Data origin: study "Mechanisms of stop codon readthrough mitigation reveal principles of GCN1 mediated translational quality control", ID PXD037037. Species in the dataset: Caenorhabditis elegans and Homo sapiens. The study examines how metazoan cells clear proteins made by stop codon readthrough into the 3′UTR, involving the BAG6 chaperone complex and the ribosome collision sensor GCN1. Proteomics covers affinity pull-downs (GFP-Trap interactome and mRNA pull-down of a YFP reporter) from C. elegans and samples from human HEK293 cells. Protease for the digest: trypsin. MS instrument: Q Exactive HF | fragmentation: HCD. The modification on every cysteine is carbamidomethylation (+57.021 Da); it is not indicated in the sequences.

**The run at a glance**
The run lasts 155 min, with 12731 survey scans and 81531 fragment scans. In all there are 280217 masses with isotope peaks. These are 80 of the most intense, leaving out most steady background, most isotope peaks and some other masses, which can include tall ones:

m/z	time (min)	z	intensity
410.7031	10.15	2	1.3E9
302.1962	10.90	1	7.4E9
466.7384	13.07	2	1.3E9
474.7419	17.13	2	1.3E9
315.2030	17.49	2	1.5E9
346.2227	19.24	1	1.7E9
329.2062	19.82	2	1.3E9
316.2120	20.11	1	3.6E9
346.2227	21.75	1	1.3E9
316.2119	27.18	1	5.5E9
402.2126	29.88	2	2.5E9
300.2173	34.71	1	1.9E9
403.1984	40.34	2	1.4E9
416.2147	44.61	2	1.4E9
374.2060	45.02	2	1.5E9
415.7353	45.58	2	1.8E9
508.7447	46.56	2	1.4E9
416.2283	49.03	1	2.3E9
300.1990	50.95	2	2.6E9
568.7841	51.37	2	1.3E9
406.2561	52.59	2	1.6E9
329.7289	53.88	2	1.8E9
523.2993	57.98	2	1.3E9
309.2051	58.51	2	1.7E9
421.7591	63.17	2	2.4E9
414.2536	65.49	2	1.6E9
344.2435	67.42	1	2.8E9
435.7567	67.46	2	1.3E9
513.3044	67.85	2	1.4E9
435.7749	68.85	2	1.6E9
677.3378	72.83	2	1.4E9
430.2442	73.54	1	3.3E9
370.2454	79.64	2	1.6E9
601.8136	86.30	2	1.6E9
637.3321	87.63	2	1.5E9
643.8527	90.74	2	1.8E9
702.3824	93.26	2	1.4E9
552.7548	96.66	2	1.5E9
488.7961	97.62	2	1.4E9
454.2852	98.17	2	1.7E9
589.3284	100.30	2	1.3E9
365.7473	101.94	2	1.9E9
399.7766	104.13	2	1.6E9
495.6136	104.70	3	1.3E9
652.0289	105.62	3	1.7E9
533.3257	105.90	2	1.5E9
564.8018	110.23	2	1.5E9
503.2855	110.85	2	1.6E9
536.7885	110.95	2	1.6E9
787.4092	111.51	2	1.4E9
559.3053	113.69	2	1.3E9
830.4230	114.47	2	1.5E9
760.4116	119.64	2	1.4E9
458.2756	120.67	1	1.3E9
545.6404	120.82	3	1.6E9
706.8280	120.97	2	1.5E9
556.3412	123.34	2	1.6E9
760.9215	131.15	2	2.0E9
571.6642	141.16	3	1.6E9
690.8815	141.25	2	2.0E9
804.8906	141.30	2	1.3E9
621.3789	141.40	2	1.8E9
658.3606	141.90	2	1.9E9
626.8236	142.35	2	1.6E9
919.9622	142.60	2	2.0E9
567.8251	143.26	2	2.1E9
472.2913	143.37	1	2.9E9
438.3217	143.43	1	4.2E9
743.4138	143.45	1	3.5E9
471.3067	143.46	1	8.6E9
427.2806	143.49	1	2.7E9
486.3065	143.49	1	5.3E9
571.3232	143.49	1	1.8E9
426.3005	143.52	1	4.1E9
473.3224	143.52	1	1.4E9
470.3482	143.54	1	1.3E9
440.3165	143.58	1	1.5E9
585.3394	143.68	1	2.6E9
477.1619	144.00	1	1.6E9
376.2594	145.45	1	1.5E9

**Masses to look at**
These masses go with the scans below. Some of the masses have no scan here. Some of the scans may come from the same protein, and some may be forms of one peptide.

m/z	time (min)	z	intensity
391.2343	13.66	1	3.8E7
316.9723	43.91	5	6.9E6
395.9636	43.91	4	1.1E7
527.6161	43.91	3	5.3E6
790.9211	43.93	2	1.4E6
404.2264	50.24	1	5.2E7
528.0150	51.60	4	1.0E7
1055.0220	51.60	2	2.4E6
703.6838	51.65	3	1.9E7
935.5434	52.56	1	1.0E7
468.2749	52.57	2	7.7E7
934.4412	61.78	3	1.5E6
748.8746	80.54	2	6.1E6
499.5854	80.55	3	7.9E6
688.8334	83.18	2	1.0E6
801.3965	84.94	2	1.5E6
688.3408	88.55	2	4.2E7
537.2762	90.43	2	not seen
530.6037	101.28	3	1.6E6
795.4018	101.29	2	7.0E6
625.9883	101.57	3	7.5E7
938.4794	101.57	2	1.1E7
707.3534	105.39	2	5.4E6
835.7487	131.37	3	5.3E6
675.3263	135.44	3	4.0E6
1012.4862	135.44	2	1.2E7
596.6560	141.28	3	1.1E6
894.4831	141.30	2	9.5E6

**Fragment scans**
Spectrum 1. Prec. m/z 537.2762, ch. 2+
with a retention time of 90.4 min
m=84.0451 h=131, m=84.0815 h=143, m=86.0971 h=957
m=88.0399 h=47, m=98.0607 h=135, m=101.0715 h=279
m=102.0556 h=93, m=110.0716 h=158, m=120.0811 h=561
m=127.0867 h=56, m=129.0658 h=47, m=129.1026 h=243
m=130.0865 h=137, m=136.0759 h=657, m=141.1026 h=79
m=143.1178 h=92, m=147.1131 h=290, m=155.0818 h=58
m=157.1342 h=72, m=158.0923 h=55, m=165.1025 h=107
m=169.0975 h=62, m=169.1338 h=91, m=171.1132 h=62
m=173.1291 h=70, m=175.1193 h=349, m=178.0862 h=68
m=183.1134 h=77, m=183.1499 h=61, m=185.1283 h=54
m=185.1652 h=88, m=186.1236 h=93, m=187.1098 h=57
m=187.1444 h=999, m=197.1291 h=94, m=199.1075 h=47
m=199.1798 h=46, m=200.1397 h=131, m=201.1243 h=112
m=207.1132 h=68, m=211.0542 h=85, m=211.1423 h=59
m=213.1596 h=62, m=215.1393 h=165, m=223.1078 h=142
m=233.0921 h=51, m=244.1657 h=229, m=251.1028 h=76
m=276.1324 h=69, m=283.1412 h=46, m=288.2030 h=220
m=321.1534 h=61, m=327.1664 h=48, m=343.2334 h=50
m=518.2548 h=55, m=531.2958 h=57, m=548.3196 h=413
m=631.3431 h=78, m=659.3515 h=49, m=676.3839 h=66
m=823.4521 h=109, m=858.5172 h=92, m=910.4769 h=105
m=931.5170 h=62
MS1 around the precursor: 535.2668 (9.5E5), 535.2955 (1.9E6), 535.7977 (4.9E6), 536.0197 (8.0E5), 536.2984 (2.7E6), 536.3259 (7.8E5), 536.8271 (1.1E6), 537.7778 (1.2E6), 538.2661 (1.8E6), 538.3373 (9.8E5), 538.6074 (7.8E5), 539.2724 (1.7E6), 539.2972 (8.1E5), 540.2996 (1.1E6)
Candidates, best first: {"YSFQPIYR": 0.98}
Protein: RING-type E3 ubiquitin transferase (marc-6, Q400N4)
Matched peaks: 84.05 = immonium Q-NH3; 86.10 = immonium L/I; 101.07 = immonium Q; 120.08 = immonium F; 136.08 = immonium Y; 158.09 = y1-NH3; 175.12 = y1; 223.11 = a2; 233.09 = b2-H2O; 251.10 = b2; 321.15 = y2-NH3; 531.30 = y4-NH3; 548.32 = y4; 659.35 = y5-NH3; 676.38 = y5; 823.45 = y6; 910.48 = y7

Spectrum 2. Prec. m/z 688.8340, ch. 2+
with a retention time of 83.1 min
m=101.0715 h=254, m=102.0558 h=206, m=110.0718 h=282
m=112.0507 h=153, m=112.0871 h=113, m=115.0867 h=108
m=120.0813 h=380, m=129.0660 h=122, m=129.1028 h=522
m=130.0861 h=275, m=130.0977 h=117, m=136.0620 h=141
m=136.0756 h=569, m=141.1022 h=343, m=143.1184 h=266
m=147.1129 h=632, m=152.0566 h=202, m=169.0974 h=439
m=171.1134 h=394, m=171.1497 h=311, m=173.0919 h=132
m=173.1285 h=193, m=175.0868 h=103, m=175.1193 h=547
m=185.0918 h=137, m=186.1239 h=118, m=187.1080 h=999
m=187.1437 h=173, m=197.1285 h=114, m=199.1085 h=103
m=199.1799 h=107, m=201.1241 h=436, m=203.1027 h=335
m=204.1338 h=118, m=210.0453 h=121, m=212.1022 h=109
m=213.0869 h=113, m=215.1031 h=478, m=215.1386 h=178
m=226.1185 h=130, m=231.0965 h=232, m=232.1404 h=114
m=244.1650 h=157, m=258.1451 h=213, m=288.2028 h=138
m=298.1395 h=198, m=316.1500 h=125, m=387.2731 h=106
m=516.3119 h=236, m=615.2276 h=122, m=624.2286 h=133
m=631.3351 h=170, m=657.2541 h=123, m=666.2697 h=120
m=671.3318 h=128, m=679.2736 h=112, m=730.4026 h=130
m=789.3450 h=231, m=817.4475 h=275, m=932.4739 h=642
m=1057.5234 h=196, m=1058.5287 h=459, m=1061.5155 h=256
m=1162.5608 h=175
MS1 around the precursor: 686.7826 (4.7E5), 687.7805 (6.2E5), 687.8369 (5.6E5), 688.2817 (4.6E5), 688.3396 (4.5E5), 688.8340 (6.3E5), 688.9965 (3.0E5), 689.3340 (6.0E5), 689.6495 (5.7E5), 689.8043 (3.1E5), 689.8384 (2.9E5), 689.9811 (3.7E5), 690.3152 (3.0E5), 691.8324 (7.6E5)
Candidates, best first: {"DVTEN(+0.98)SVDEVIR": 0.99}
Protein: 3-hydroxyisobutyryl-CoA hydrolase, mitochondrial (hach-1, Q19278)
Matched peaks: 102.06 = immonium E; 112.09 = immonium R-NH3; 175.12 = y1; 187.11 = a2; 215.10 = b2; 288.20 = y2; 298.14 = b3-H2O; 316.15 = b3; 387.27 = y3; 516.31 = y4; 631.34 = y5; 730.40 = y6; 817.45 = y7; 932.47 = y8; 1061.52 = y9; 1162.56 = y10

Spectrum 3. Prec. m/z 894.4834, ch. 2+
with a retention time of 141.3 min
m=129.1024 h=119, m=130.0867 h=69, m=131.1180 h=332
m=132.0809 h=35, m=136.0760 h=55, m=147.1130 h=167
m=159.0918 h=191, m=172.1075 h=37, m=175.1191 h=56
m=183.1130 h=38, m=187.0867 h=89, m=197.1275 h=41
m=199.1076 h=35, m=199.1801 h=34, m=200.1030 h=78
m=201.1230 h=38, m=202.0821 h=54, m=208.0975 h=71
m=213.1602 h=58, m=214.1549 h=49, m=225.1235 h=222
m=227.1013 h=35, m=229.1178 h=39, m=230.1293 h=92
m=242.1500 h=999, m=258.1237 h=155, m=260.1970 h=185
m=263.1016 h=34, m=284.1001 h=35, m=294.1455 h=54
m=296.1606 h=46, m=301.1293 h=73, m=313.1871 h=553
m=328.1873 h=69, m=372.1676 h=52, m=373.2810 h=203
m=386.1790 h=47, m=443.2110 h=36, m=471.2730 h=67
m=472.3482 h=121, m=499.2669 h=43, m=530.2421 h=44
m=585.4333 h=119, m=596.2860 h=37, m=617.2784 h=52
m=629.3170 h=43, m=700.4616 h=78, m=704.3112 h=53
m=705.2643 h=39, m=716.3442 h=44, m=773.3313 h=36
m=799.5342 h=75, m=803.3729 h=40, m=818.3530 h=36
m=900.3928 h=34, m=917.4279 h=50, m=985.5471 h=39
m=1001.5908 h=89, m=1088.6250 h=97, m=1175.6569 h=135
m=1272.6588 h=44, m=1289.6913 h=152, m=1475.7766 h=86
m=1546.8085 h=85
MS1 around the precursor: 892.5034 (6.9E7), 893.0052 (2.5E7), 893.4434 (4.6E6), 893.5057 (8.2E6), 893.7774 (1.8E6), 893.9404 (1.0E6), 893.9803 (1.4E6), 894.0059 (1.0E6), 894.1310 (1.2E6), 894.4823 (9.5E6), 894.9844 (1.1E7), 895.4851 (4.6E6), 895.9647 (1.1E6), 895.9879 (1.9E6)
Candidates, best first: {"LQAWNSSSDVDLVILK": 0.99}
Protein: 3-hydroxyisobutyryl-CoA hydrolase, mitochondrial (hach-1, Q19278)
Matched peaks: 129.10 = y1-H2O; 130.09 = y1-NH3; 147.11 = y1; 159.09 = immonium W; 172.11 = internal QA-CO; 200.10 = internal QA; 201.12 = internal DL-CO; 202.08 = internal NS; 213.16 = internal LV; 214.15 = a2; 225.12 = b2-NH3; 229.12 = internal DL; 230.13 = internal AW-CO; 242.15 = b2; 258.12 = internal AW; 260.20 = y2; 296.16 = b3-NH3; 301.13 = internal WN; 313.19 = b3; 328.19 = internal VDL; 372.17 = internal AWN; 373.28 = y3; 443.21 = internal DVDL; 471.27 = a4; 472.35 = y4; 499.27 = b4; 585.43 = y5; 596.29 = b5-NH3; 700.46 = y6; 799.53 = y7; 1001.59 = y9; 1088.63 = y10; 1175.66 = y11; 1272.66 = y12-NH3; 1289.69 = y12; 1475.78 = y13; 1546.81 = y14

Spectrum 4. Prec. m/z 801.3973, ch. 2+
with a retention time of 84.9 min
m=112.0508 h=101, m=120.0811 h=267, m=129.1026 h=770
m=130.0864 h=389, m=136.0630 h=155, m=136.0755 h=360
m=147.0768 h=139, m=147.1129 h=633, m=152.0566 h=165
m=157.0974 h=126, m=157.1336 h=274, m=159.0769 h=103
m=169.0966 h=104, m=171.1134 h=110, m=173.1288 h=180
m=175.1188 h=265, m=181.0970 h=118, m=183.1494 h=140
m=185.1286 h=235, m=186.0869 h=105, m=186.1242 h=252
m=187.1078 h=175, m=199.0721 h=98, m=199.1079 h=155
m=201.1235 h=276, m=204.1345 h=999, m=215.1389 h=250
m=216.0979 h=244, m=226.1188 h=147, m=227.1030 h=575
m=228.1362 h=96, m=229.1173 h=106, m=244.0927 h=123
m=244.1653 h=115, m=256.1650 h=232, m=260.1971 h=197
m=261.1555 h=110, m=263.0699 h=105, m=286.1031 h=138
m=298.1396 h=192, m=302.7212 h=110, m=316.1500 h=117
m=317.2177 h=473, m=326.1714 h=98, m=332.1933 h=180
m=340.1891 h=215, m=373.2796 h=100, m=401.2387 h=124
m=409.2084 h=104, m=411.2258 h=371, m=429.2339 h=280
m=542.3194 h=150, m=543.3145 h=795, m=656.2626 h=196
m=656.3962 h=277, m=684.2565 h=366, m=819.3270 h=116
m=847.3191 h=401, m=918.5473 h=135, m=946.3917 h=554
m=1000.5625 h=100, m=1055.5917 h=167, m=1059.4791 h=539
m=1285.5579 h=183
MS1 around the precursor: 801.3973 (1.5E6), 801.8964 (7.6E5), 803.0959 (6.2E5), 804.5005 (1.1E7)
Candidates, best first: {"SSEDQHYVLPEIGK": 0.99}
Protein: Nucleolar protein 6 (nol-6, Q95XY4)
Matched peaks: 129.10 = y1-H2O; 130.09 = y1-NH3; 136.08 = immonium Y; 147.08 = a2; 147.11 = y1; 171.11 = internal IG; 186.12 = y2-H2O; 187.11 = y2-NH3; 199.11 = internal PE-CO; 204.13 = y2; 216.10 = internal DQ-CO; 227.10 = internal PE; 244.09 = internal DQ; 286.10 = b3-H2O; 317.22 = y3; 340.19 = internal LPE; 429.23 = y4-NH3; 543.31 = y5; 656.26 = a6; 656.40 = y6; 684.26 = b6; 819.33 = a7; 847.32 = b7; 918.55 = y8; 946.39 = b8; 1055.59 = y9; 1059.48 = b9; 1285.56 = b11

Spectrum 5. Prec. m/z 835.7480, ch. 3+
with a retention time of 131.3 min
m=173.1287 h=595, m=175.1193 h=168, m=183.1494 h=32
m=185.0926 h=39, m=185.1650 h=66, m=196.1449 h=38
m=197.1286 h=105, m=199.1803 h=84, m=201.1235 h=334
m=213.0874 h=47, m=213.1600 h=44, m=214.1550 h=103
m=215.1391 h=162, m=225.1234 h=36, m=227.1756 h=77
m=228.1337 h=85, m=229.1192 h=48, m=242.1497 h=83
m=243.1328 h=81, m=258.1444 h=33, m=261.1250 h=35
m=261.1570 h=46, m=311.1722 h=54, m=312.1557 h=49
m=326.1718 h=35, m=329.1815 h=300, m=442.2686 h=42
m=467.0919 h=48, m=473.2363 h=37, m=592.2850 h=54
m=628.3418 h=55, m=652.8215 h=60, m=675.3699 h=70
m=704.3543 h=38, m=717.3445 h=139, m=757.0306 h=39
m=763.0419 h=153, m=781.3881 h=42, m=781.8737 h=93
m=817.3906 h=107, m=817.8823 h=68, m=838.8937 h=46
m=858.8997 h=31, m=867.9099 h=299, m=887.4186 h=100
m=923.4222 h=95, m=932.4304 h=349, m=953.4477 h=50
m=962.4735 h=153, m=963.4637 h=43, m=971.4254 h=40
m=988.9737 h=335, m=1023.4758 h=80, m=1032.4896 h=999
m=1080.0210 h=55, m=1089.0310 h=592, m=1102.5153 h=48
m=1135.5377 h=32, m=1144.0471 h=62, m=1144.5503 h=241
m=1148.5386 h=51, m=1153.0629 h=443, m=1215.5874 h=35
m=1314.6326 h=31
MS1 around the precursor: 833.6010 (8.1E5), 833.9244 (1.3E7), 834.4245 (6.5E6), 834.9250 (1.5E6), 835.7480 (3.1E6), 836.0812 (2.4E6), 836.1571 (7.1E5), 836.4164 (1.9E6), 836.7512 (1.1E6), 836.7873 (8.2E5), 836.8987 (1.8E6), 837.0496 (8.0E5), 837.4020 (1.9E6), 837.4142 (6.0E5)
Candidates, best first: {"TVQLSLETAEERADSAEQCLVR": 0.99}
Protein: Myosin-2 (myo-2, P12845)
Matched peaks: 173.13 = a2; 175.12 = y1; 185.17 = internal LV-CO; 201.12 = b2; 213.16 = internal LV; 214.16 = internal QL-CO; 215.14 = internal LE-CO; 225.12 = internal LE-H2O; 228.13 = internal VQ; 242.15 = internal QL; 243.13 = internal LE; 311.17 = b3-H2O; 312.16 = b3-NH3; 329.18 = b3; 442.27 = b4; 652.82 = y11++; 717.34 = y12++; 781.87 = y13++; 817.39 = y14++; 858.90 = y15-H2O++; 867.91 = y15++; 923.42 = y16-H2O++; 932.43 = y16++; 962.47 = y8; 988.97 = y17++; 1023.48 = y18-H2O++; 1032.49 = y18++; 1080.02 = y19-H2O++; 1089.03 = y19++; 1144.05 = y20-H2O++; 1144.55 = y20-NH3++; 1148.54 = y10; 1153.06 = y20++

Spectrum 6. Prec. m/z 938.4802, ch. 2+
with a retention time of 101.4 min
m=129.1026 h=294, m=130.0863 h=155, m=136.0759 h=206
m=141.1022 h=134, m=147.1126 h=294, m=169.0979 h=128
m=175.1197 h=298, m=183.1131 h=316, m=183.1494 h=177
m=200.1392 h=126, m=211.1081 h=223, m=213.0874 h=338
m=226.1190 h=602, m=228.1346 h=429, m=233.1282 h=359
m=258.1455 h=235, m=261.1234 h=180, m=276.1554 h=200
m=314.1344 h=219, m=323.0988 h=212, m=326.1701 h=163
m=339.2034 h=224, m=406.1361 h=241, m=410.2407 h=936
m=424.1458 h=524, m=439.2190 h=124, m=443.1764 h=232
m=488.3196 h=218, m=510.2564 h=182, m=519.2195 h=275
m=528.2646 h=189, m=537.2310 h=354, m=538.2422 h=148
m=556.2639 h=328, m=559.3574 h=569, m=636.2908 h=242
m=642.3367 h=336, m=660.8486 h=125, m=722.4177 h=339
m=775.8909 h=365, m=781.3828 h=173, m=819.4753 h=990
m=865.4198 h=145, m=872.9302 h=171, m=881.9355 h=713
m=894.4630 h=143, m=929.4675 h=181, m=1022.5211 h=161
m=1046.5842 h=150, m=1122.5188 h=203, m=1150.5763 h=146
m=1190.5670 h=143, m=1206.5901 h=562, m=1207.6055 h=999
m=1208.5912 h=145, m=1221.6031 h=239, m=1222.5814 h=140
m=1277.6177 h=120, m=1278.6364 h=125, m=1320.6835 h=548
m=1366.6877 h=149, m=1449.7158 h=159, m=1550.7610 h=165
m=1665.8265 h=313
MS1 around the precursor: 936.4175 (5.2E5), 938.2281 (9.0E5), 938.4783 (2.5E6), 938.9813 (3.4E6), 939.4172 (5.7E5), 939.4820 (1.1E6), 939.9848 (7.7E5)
Candidates, best first: {"LPDTELGQQIRDAYEK": 0.99}
Protein: Eukaryotic translation initiation factor 5A-2 (iff-2, Q20751)
Matched peaks: 129.10 = y1-H2O; 130.09 = y1-NH3; 136.08 = immonium Y; 147.11 = y1; 183.15 = a2; 258.15 = y2-H2O; 276.16 = y2; 314.13 = internal PDT; 326.17 = b3; 439.22 = y3; 443.18 = internal PDTE; 510.26 = y4; 528.26 = a5; 538.24 = b5-H2O; 556.26 = b5; 660.85 = y11++; 775.89 = y13++; 781.38 = y6; 865.42 = b15++; 872.93 = y15-H2O++; 881.94 = y15++; 894.46 = y7; 929.47 = parent-H2O++; 1022.52 = y8; 1150.58 = y9; 1190.57 = y10-NH3; 1207.61 = y10; 1320.68 = y11; 1366.69 = b12; 1449.72 = y12; 1550.76 = y13; 1665.83 = y14

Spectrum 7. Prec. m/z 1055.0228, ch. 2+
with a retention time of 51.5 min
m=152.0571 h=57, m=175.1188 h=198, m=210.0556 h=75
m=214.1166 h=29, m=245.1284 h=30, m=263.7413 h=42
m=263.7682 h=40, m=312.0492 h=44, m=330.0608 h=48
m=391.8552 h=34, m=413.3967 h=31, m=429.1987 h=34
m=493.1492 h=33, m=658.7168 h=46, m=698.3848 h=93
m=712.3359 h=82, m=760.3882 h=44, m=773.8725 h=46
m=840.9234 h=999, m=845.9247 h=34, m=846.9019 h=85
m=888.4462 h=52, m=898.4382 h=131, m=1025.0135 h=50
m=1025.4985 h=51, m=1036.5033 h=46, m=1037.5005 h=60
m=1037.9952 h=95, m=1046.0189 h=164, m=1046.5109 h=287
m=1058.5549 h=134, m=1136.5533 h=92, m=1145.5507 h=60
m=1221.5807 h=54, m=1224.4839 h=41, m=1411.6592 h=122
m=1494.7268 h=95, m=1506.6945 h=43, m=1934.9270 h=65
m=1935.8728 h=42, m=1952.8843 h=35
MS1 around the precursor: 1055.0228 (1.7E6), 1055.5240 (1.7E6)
Candidates, best first: {"LAEDLRHEQEQSQQLER": 0.99}
Protein: Myosin-2 (myo-2, P12845)
Matched peaks: 175.12 = y1; 429.20 = b4; 698.38 = b6; 760.39 = y6; 773.87 = b13-H2O++; 840.92 = y13++; 846.90 = b14++; 888.45 = y7; 898.44 = y14++; 1046.02 = parent-H2O++; 1046.51 = parent-NH3++; 1145.55 = y9; 1221.58 = b10; 1411.66 = y11; 1934.93 = b16

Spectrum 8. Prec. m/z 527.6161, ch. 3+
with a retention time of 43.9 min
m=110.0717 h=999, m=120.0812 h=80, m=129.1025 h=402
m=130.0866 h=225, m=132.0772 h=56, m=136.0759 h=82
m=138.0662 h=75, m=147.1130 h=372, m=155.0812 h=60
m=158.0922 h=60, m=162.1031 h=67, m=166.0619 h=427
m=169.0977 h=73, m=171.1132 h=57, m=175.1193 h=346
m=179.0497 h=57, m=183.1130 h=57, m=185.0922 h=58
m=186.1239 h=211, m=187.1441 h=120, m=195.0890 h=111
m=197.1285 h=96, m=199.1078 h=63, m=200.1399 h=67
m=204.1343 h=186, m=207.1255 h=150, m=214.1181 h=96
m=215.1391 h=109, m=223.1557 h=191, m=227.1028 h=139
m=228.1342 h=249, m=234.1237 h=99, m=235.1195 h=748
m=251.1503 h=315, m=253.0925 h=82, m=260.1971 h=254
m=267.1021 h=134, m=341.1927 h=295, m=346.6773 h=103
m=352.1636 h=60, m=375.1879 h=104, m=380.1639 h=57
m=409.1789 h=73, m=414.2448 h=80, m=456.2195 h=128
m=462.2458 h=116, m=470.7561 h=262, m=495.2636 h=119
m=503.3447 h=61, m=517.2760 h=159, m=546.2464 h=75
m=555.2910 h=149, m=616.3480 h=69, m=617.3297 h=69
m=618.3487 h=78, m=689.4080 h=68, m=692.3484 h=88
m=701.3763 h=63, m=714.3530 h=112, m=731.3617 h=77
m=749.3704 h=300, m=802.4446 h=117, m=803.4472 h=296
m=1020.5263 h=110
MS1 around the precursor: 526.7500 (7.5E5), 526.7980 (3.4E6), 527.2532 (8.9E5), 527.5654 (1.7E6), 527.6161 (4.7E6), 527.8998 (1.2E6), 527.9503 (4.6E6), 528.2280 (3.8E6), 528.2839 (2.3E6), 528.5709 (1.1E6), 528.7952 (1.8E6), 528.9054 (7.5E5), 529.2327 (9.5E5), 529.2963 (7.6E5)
Candidates, best first: {"PHLNVGTIGHVDHGK": 0.99}
Protein: Elongation factor Tu, mitochondrial (tufm-1, G5ECM6)
Matched peaks: 110.07 = immonium H; 129.10 = y1-H2O; 130.09 = y1-NH3; 147.11 = y1; 171.11 = internal IG; 186.12 = y2-H2O; 187.14 = internal TI-CO; 195.09 = internal GH; 197.13 = internal TI-H2O; 200.14 = internal LN-CO; 204.13 = y2; 207.13 = a2; 214.12 = internal NV; 215.14 = internal TI; 223.16 = internal HL-CO; 228.13 = internal LN; 235.12 = b2; 251.15 = internal HL; 253.09 = internal DH; 341.19 = y3; 346.68 = y6++; 352.16 = internal HVD; 375.19 = y7++; 456.22 = y4; 462.25 = b4; 495.26 = y14+++; 555.29 = y5; 692.35 = y6; 701.38 = b7-H2O; 731.36 = y7-H2O; 749.37 = y7; 1020.53 = y10

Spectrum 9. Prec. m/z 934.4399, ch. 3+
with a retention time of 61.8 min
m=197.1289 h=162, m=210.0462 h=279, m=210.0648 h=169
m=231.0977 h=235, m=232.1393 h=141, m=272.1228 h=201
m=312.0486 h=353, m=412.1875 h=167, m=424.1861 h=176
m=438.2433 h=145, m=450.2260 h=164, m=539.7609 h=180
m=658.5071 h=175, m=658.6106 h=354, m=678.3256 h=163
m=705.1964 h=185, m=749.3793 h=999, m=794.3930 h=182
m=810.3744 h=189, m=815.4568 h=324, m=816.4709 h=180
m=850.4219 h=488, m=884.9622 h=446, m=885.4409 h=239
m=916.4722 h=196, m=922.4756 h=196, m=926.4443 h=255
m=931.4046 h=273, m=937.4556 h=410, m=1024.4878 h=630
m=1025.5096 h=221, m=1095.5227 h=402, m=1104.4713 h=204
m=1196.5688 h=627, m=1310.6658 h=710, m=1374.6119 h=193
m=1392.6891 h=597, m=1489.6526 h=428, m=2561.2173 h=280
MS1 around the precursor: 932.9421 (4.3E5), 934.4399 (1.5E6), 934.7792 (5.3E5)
Candidates, best first: {"TESPSTSSTAPSTSSPVTASSTPTTSSTR at M+1": 0.90}
Protein: E3 ubiquitin-protein ligase hrd-1 (sel-11, Q20798)
Matched peaks: 197.13 = internal PV; 231.10 = b2; 272.12 = internal SPS; 450.23 = y4; 749.38 = y7; 850.42 = y8; 926.44 = y19++; 931.40 = b10-H2O; 937.46 = y9; 1024.49 = y10; 1095.52 = y11; 1196.57 = y12; 1392.69 = y14

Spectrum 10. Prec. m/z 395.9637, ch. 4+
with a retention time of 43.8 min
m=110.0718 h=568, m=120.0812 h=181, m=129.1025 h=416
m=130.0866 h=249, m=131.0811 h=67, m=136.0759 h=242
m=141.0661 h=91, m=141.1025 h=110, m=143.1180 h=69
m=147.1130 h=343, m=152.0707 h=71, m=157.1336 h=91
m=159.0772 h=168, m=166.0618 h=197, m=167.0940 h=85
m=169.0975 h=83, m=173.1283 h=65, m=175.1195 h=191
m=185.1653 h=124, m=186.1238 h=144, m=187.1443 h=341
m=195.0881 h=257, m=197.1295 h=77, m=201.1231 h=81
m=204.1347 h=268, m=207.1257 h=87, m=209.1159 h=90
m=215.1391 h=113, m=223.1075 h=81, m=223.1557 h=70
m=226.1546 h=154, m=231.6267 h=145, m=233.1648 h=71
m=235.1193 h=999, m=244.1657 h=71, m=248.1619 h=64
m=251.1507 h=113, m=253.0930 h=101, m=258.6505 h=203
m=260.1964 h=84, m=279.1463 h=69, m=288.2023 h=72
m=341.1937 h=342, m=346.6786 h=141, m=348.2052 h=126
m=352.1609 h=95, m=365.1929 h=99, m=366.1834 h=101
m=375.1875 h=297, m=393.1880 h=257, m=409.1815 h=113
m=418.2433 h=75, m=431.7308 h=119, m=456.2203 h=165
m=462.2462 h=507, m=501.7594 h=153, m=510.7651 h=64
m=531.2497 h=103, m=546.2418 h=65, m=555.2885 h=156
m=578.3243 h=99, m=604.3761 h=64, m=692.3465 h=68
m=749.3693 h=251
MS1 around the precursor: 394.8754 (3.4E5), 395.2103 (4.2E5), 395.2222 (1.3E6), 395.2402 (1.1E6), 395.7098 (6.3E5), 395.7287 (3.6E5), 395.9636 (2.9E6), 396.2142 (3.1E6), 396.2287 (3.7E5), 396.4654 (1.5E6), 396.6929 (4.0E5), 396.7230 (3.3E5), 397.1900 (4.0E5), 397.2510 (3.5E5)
Same neutral mass as scan 8, at another charge and at about the same time. The peaks in common include that scan's y2, y3, y4, y5, y6, y6++, y7 and y7++.
Candidates, best first: {"PHLNVGTIGHVDHGK": 0.99}
Protein: Elongation factor Tu, mitochondrial (tufm-1, G5ECM6)
Matched peaks: 110.07 = immonium H; 129.10 = y1-H2O; 130.09 = y1-NH3; 131.08 = internal GT-CO; 141.07 = internal GT-H2O; 147.11 = y1; 159.08 = internal GT; 167.09 = internal GH-CO; 186.12 = y2-H2O; 187.14 = internal TI-CO; 195.09 = internal GH; 197.13 = internal TI-H2O; 204.13 = y2; 207.13 = a2; 215.14 = internal TI; 223.16 = internal HL-CO; 231.63 = b4++; 235.12 = b2; 251.15 = internal HL; 253.09 = internal DH; 341.19 = y3; 346.68 = y6++; 348.21 = b3; 352.16 = internal HVD; 365.19 = internal HLN; 366.18 = y7-H2O++; 375.19 = y7++; 409.18 = internal GHVD; 431.73 = y8++; 456.22 = y4; 462.25 = b4; 501.76 = y10-H2O++; 510.77 = y10++; 555.29 = y5; 692.35 = y6; 749.37 = y7

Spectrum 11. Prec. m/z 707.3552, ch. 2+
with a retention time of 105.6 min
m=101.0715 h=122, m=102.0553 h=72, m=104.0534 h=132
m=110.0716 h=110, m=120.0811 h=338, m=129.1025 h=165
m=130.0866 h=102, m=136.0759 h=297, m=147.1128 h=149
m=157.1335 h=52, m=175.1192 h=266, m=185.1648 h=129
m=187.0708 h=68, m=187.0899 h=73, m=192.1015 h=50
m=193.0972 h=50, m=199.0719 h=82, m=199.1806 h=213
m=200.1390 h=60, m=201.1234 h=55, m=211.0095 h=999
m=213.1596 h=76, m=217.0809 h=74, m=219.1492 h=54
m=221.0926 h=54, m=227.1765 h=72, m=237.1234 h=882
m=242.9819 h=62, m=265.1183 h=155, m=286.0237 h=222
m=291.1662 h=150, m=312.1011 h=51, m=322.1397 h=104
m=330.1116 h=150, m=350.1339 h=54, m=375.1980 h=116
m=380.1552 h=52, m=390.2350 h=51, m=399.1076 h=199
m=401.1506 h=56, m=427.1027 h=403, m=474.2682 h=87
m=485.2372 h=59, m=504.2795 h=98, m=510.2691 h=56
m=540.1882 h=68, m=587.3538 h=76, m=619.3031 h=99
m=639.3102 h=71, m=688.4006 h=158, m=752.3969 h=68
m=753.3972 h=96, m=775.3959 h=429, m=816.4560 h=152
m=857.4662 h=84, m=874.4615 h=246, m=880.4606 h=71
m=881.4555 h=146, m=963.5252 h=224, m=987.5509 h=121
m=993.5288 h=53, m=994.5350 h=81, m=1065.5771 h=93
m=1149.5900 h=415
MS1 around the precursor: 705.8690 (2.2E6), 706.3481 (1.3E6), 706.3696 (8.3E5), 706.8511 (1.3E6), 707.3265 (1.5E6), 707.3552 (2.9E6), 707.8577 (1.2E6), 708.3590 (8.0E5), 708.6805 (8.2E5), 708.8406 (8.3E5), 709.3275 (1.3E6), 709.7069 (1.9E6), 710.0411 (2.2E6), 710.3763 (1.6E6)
Candidates, best first: {"TYGEFQTLVAER": 0.99}
Protein: DyNactin Complex component (dnc-3, Q965K5)
Matched peaks: 101.07 = immonium Q; 102.06 = immonium E; 120.08 = immonium F; 136.08 = immonium Y; 175.12 = y1; 237.12 = a2; 265.12 = b2; 322.14 = b3; 350.13 = internal YGE; 375.20 = y3; 474.27 = y4; 587.35 = y5; 688.40 = y6; 816.46 = y7; 963.53 = y8; 1149.59 = y10

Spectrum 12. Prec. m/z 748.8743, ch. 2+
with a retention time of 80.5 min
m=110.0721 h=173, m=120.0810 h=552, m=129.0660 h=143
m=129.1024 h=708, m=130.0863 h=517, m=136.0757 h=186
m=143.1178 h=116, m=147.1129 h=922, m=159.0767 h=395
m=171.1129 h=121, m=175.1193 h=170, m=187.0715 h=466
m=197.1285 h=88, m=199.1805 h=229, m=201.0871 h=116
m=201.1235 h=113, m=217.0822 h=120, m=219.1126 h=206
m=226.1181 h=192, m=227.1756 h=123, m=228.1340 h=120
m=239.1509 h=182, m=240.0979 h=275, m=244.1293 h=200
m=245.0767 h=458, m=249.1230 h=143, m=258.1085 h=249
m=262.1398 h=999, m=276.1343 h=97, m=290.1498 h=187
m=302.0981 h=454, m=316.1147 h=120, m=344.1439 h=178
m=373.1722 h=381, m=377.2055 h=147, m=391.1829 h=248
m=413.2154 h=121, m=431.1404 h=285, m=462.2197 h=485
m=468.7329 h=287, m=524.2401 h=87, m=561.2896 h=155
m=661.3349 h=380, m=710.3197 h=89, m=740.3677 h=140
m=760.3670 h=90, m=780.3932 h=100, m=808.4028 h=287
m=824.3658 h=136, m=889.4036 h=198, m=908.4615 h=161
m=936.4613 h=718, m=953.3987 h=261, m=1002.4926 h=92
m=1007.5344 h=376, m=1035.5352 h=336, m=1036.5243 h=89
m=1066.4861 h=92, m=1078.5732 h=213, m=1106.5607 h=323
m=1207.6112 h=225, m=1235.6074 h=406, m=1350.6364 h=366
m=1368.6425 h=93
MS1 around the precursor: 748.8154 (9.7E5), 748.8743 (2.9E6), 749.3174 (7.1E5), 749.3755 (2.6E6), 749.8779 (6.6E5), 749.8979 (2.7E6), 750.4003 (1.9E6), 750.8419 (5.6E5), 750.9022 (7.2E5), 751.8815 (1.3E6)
Candidates, best first: {"VREFEFQVAEDK": 0.99}
Protein: Myosin-2 (myo-2, P12845)
Matched peaks: 120.08 = immonium F; 129.10 = y1-H2O; 130.09 = y1-NH3; 143.12 = internal VA-CO; 147.11 = y1; 171.11 = internal VA; 201.09 = internal AE; 217.08 = internal ED-CO; 228.13 = internal QV; 239.15 = b2-NH3; 244.13 = y2-H2O; 245.08 = internal ED; 262.14 = y2; 276.13 = internal FQ; 316.11 = internal AED; 373.17 = y3-H2O; 391.18 = y3; 462.22 = y4; 468.73 = b7++; 561.29 = y5; 661.33 = b5; 740.37 = parent-NH3++; 808.40 = b6; 908.46 = a7; 936.46 = b7; 1007.53 = a8; 1035.54 = b8; 1078.57 = a9; 1106.56 = b9; 1207.61 = a10; 1235.61 = b10; 1350.64 = b11

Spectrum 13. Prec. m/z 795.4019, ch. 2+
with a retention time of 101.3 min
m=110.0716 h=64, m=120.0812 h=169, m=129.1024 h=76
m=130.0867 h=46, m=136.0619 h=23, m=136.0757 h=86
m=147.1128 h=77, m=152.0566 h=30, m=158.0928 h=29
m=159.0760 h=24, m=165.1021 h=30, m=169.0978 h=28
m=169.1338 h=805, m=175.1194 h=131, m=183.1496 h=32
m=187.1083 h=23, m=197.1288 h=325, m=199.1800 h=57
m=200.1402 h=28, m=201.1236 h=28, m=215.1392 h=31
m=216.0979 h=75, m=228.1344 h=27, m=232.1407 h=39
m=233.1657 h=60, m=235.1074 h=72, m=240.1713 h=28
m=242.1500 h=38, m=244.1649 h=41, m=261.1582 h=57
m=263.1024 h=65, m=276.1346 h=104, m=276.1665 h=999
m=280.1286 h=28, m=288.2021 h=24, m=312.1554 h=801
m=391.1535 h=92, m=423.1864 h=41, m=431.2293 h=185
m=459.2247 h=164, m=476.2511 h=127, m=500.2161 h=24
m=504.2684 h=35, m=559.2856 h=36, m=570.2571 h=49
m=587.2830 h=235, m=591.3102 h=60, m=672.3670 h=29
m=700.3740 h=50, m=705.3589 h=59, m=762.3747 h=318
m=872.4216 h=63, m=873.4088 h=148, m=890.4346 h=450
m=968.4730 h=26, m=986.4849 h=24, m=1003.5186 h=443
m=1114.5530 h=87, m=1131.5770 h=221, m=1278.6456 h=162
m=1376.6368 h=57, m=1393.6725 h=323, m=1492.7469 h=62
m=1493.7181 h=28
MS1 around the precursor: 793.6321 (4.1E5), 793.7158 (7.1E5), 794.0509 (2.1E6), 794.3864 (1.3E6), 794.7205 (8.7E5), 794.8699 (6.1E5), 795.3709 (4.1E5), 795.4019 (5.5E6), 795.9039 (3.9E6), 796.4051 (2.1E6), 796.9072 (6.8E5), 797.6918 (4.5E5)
Candidates, best first: {"PVDFQIQGNSLDTR": 0.99}
Protein: Large ribosomal subunit protein mL38 (mrpl-38, Q9BL86)
Matched peaks: 120.08 = immonium F; 158.09 = y1-NH3; 169.13 = a2; 175.12 = y1; 197.13 = b2; 201.12 = internal SL; 235.11 = internal DF-CO; 242.15 = internal QI; 263.10 = internal DF; 276.13 = internal FQ; 276.17 = y2; 312.16 = b3; 431.23 = a4; 459.22 = b4; 559.29 = a5; 570.26 = b5-NH3; 587.28 = b5; 591.31 = y5; 700.37 = b6; 705.36 = y6; 762.37 = y7; 872.42 = y8-H2O; 873.41 = y8-NH3; 890.43 = y8; 986.48 = y9-NH3; 1003.52 = y9; 1114.55 = y10-NH3; 1131.58 = y10; 1278.65 = y11; 1376.64 = y12-NH3; 1393.67 = y12; 1492.75 = y13

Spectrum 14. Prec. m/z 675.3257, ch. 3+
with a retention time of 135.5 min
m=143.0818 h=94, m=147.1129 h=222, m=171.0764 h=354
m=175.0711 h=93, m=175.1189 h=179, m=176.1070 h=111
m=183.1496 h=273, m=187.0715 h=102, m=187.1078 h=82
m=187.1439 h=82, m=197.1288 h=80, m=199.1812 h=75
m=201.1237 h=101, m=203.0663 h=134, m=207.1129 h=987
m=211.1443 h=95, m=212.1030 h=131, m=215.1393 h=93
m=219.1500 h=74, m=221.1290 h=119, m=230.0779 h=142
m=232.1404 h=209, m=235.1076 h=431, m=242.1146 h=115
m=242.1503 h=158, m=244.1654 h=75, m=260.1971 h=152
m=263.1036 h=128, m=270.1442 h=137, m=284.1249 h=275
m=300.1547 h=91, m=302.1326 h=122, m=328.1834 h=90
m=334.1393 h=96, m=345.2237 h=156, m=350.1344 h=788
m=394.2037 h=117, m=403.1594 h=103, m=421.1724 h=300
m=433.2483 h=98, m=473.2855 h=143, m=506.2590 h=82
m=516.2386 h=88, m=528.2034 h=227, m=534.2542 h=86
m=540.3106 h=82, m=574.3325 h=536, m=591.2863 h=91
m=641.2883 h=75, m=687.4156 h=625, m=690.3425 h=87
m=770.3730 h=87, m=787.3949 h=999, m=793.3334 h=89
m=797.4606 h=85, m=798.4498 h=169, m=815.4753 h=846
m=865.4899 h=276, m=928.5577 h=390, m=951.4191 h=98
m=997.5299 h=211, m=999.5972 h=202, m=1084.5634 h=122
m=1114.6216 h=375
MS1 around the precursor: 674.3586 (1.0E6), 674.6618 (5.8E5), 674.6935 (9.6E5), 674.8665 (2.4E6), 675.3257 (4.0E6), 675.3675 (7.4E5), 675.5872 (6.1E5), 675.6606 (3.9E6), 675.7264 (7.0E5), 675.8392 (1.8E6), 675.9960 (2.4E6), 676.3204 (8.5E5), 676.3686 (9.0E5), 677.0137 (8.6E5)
Candidates, best first: {"DSVVDNYFSPLPNNSDLK": 0.99}
Protein: 3-hydroxyisobutyryl-CoA hydrolase, mitochondrial (hach-1, Q19278)
Matched peaks: 147.11 = y1; 175.07 = a2; 203.07 = b2; 260.20 = y2; 284.12 = b3-H2O; 302.13 = b3; 394.20 = y7++; 528.20 = internal PNNSD; 641.29 = internal PNNSDL; 690.34 = y6; 770.37 = y7-NH3; 787.39 = y7; 793.33 = b7; 997.53 = y9; 1084.56 = y10
Further peaks fit a co-eluting peptide: SFDALQLTQLGR (2+, m/z 674.87): 175.12 = y1; 232.14 = y2; 235.11 = b2; 345.22 = y3; 350.13 = b3; 421.17 = b4; 473.29 = y4; 534.25 = b5; 574.33 = y5; 687.42 = y6; 815.48 = y7; 928.56 = y8; 999.60 = y9; 1114.62 = y10

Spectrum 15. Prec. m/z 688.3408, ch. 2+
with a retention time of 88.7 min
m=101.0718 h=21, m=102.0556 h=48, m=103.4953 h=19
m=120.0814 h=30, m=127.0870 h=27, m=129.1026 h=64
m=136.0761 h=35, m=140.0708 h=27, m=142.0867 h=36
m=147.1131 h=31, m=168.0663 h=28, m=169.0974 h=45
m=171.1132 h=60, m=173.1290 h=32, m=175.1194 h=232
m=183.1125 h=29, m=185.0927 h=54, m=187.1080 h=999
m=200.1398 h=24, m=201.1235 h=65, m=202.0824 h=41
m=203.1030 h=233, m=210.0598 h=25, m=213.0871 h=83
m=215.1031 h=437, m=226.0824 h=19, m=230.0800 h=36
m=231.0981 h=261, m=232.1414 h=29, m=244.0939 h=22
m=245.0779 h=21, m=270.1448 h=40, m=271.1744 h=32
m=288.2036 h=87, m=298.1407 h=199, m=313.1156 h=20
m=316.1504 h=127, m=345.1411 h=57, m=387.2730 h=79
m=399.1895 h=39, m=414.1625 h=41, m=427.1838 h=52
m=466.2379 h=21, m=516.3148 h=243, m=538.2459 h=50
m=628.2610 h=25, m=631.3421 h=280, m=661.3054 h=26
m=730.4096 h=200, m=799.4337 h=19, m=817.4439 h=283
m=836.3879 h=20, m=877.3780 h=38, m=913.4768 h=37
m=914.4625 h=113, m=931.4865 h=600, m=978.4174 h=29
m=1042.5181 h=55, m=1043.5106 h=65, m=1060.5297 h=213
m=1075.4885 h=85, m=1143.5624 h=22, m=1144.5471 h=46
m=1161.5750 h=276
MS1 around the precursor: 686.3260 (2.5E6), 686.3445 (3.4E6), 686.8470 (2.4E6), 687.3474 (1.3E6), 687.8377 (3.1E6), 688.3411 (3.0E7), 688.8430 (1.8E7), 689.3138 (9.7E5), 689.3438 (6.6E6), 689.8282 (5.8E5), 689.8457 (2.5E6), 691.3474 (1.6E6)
Against scan 2, the neutral mass is about 0.99 Da lighter. Shared peaks include that scan's b3, y1, y2, y3, y4, y5, y6 and y7. Moved by the same mass: that scan's y8 to 931.49, y9 to 1060.53, y10 to 1161.58.
Candidates, best first: {"DVTENSVDEVIR": 0.99}
Protein: 3-hydroxyisobutyryl-CoA hydrolase, mitochondrial (hach-1, Q19278)
Matched peaks: 102.06 = immonium E; 173.13 = internal VT-CO; 175.12 = y1; 183.11 = internal VT-H2O; 187.11 = a2; 201.12 = internal VT; 202.08 = internal NS; 203.10 = internal TE-CO; 213.09 = internal TE-H2O; 215.10 = b2; 226.08 = internal EN-H2O; 231.10 = internal TE; 244.09 = internal EN; 245.08 = internal DE; 271.17 = y2-NH3; 288.20 = y2; 298.14 = b3-H2O; 316.15 = b3; 345.14 = internal TEN; 387.27 = y3; 427.18 = b4-H2O; 516.31 = y4; 628.26 = b6-H2O; 631.34 = y5; 730.41 = y6; 799.43 = y7-H2O; 817.44 = y7; 913.48 = y8-H2O; 914.46 = y8-NH3; 931.49 = y8; 1042.52 = y9-H2O; 1043.51 = y9-NH3; 1060.53 = y9; 1143.56 = y10-H2O; 1144.55 = y10-NH3; 1161.58 = y10

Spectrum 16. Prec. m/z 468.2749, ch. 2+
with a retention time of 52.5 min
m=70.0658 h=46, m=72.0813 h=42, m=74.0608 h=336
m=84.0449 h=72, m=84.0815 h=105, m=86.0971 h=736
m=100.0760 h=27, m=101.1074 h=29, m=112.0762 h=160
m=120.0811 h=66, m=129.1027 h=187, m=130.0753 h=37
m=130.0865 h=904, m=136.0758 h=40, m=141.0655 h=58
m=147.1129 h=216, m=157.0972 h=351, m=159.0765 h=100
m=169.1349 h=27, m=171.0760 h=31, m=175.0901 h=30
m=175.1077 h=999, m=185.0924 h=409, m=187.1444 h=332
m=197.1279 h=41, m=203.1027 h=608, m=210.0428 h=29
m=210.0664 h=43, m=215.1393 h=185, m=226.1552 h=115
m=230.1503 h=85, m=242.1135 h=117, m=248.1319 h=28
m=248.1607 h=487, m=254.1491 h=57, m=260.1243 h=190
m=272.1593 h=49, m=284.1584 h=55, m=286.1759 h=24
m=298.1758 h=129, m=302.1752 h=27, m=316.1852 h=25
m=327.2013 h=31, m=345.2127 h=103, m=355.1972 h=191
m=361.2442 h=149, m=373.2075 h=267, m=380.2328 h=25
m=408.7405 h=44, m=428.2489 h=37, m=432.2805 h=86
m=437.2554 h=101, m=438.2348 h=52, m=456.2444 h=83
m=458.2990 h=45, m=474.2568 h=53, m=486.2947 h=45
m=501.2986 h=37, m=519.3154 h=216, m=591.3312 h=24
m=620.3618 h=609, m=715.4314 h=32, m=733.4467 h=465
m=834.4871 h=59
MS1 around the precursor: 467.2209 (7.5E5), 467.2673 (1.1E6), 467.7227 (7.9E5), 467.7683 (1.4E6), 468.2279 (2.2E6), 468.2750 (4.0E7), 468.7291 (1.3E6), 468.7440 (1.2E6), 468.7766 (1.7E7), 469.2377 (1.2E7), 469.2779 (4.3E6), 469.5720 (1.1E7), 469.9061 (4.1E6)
Candidates, best first: {"TTLTSAITK": 0.99}
Protein: Elongation factor Tu, mitochondrial (tufm-1, G5ECM6)
Matched peaks: 74.06 = a1; 84.08 = immonium K-NH3; 86.10 = immonium L/I; 101.11 = immonium K; 129.10 = y1-H2O; 130.09 = y1-NH3; 141.07 = internal SA-H2O; 147.11 = y1; 159.08 = internal SA; 175.11 = a2; 185.09 = b2-H2O; 187.14 = internal TL-CO; 197.13 = internal TL-H2O; 203.10 = b2; 215.14 = internal TL; 230.15 = y2-H2O; 242.11 = internal TSA-H2O; 248.16 = y2; 254.15 = internal SAI-H2O; 260.12 = internal TSA; 272.16 = internal SAI; 286.18 = internal AIT; 298.18 = b3-H2O; 316.19 = b3; 361.24 = y3; 373.21 = internal LTSA; 408.74 = y8-H2O++; 432.28 = y4; 501.30 = y5-H2O; 519.32 = y5; 620.36 = y6; 715.43 = y7-H2O; 733.45 = y7; 834.49 = y8

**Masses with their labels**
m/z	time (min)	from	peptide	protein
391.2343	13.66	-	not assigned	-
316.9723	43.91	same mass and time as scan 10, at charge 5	PHLNVGTIGHVDHGK	tufm-1
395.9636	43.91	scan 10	PHLNVGTIGHVDHGK	tufm-1
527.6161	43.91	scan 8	PHLNVGTIGHVDHGK	tufm-1
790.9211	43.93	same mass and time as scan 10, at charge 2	PHLNVGTIGHVDHGK	tufm-1
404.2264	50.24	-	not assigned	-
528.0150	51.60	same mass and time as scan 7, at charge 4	LAEDLRHEQEQSQQLER	myo-2
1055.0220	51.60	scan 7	LAEDLRHEQEQSQQLER	myo-2
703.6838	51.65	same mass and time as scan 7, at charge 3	LAEDLRHEQEQSQQLER	myo-2
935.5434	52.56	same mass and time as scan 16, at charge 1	TTLTSAITK	tufm-1
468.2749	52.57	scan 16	TTLTSAITK	tufm-1
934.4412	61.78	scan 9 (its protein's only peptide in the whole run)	TESPSTSSTAPSTSSPVTASSTPTTSSTR at M+1	sel-11 (rests on one peptide)
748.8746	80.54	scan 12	VREFEFQVAEDK	myo-2
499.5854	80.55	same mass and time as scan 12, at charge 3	VREFEFQVAEDK	myo-2
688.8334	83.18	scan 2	DVTEN(+0.98)SVDEVIR	hach-1
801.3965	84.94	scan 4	SSEDQHYVLPEIGK	nol-6
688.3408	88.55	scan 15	DVTENSVDEVIR	hach-1
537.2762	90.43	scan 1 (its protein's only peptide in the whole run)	YSFQPIYR	marc-6 (rests on one peptide)
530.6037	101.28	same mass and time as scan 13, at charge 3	PVDFQIQGNSLDTR	mrpl-38
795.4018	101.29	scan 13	PVDFQIQGNSLDTR	mrpl-38
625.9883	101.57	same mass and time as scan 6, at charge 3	LPDTELGQQIRDAYEK	iff-2
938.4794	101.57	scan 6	LPDTELGQQIRDAYEK	iff-2
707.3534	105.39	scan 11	TYGEFQTLVAER	dnc-3
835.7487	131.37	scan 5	TVQLSLETAEERADSAEQCLVR	myo-2
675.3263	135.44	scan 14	DSVVDNYFSPLPNNSDLK	hach-1
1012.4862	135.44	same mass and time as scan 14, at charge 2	DSVVDNYFSPLPNNSDLK	hach-1
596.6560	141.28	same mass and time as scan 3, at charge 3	LQAWNSSSDVDLVILK	hach-1
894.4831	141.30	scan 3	LQAWNSSSDVDLVILK	hach-1

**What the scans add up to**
- Scans 2, 3, 14 and 15: 3 peptides of 3-hydroxyisobutyryl-CoA hydrolase, mitochondrial (hach-1, Q19278). These scans cover residues 70-85, 237-248 and 368-385 of its 386 residues.
- Scans 5, 7 and 12: 3 peptides of Myosin-2 (myo-2, P12845). These scans cover residues 1781-1797, 1863-1874 and 1914-1935 of its 1947 residues.
- Scans 8, 10 and 16: 2 peptides of Elongation factor Tu, mitochondrial (tufm-1, G5ECM6). These scans cover residues 49-72 of its 496 residues.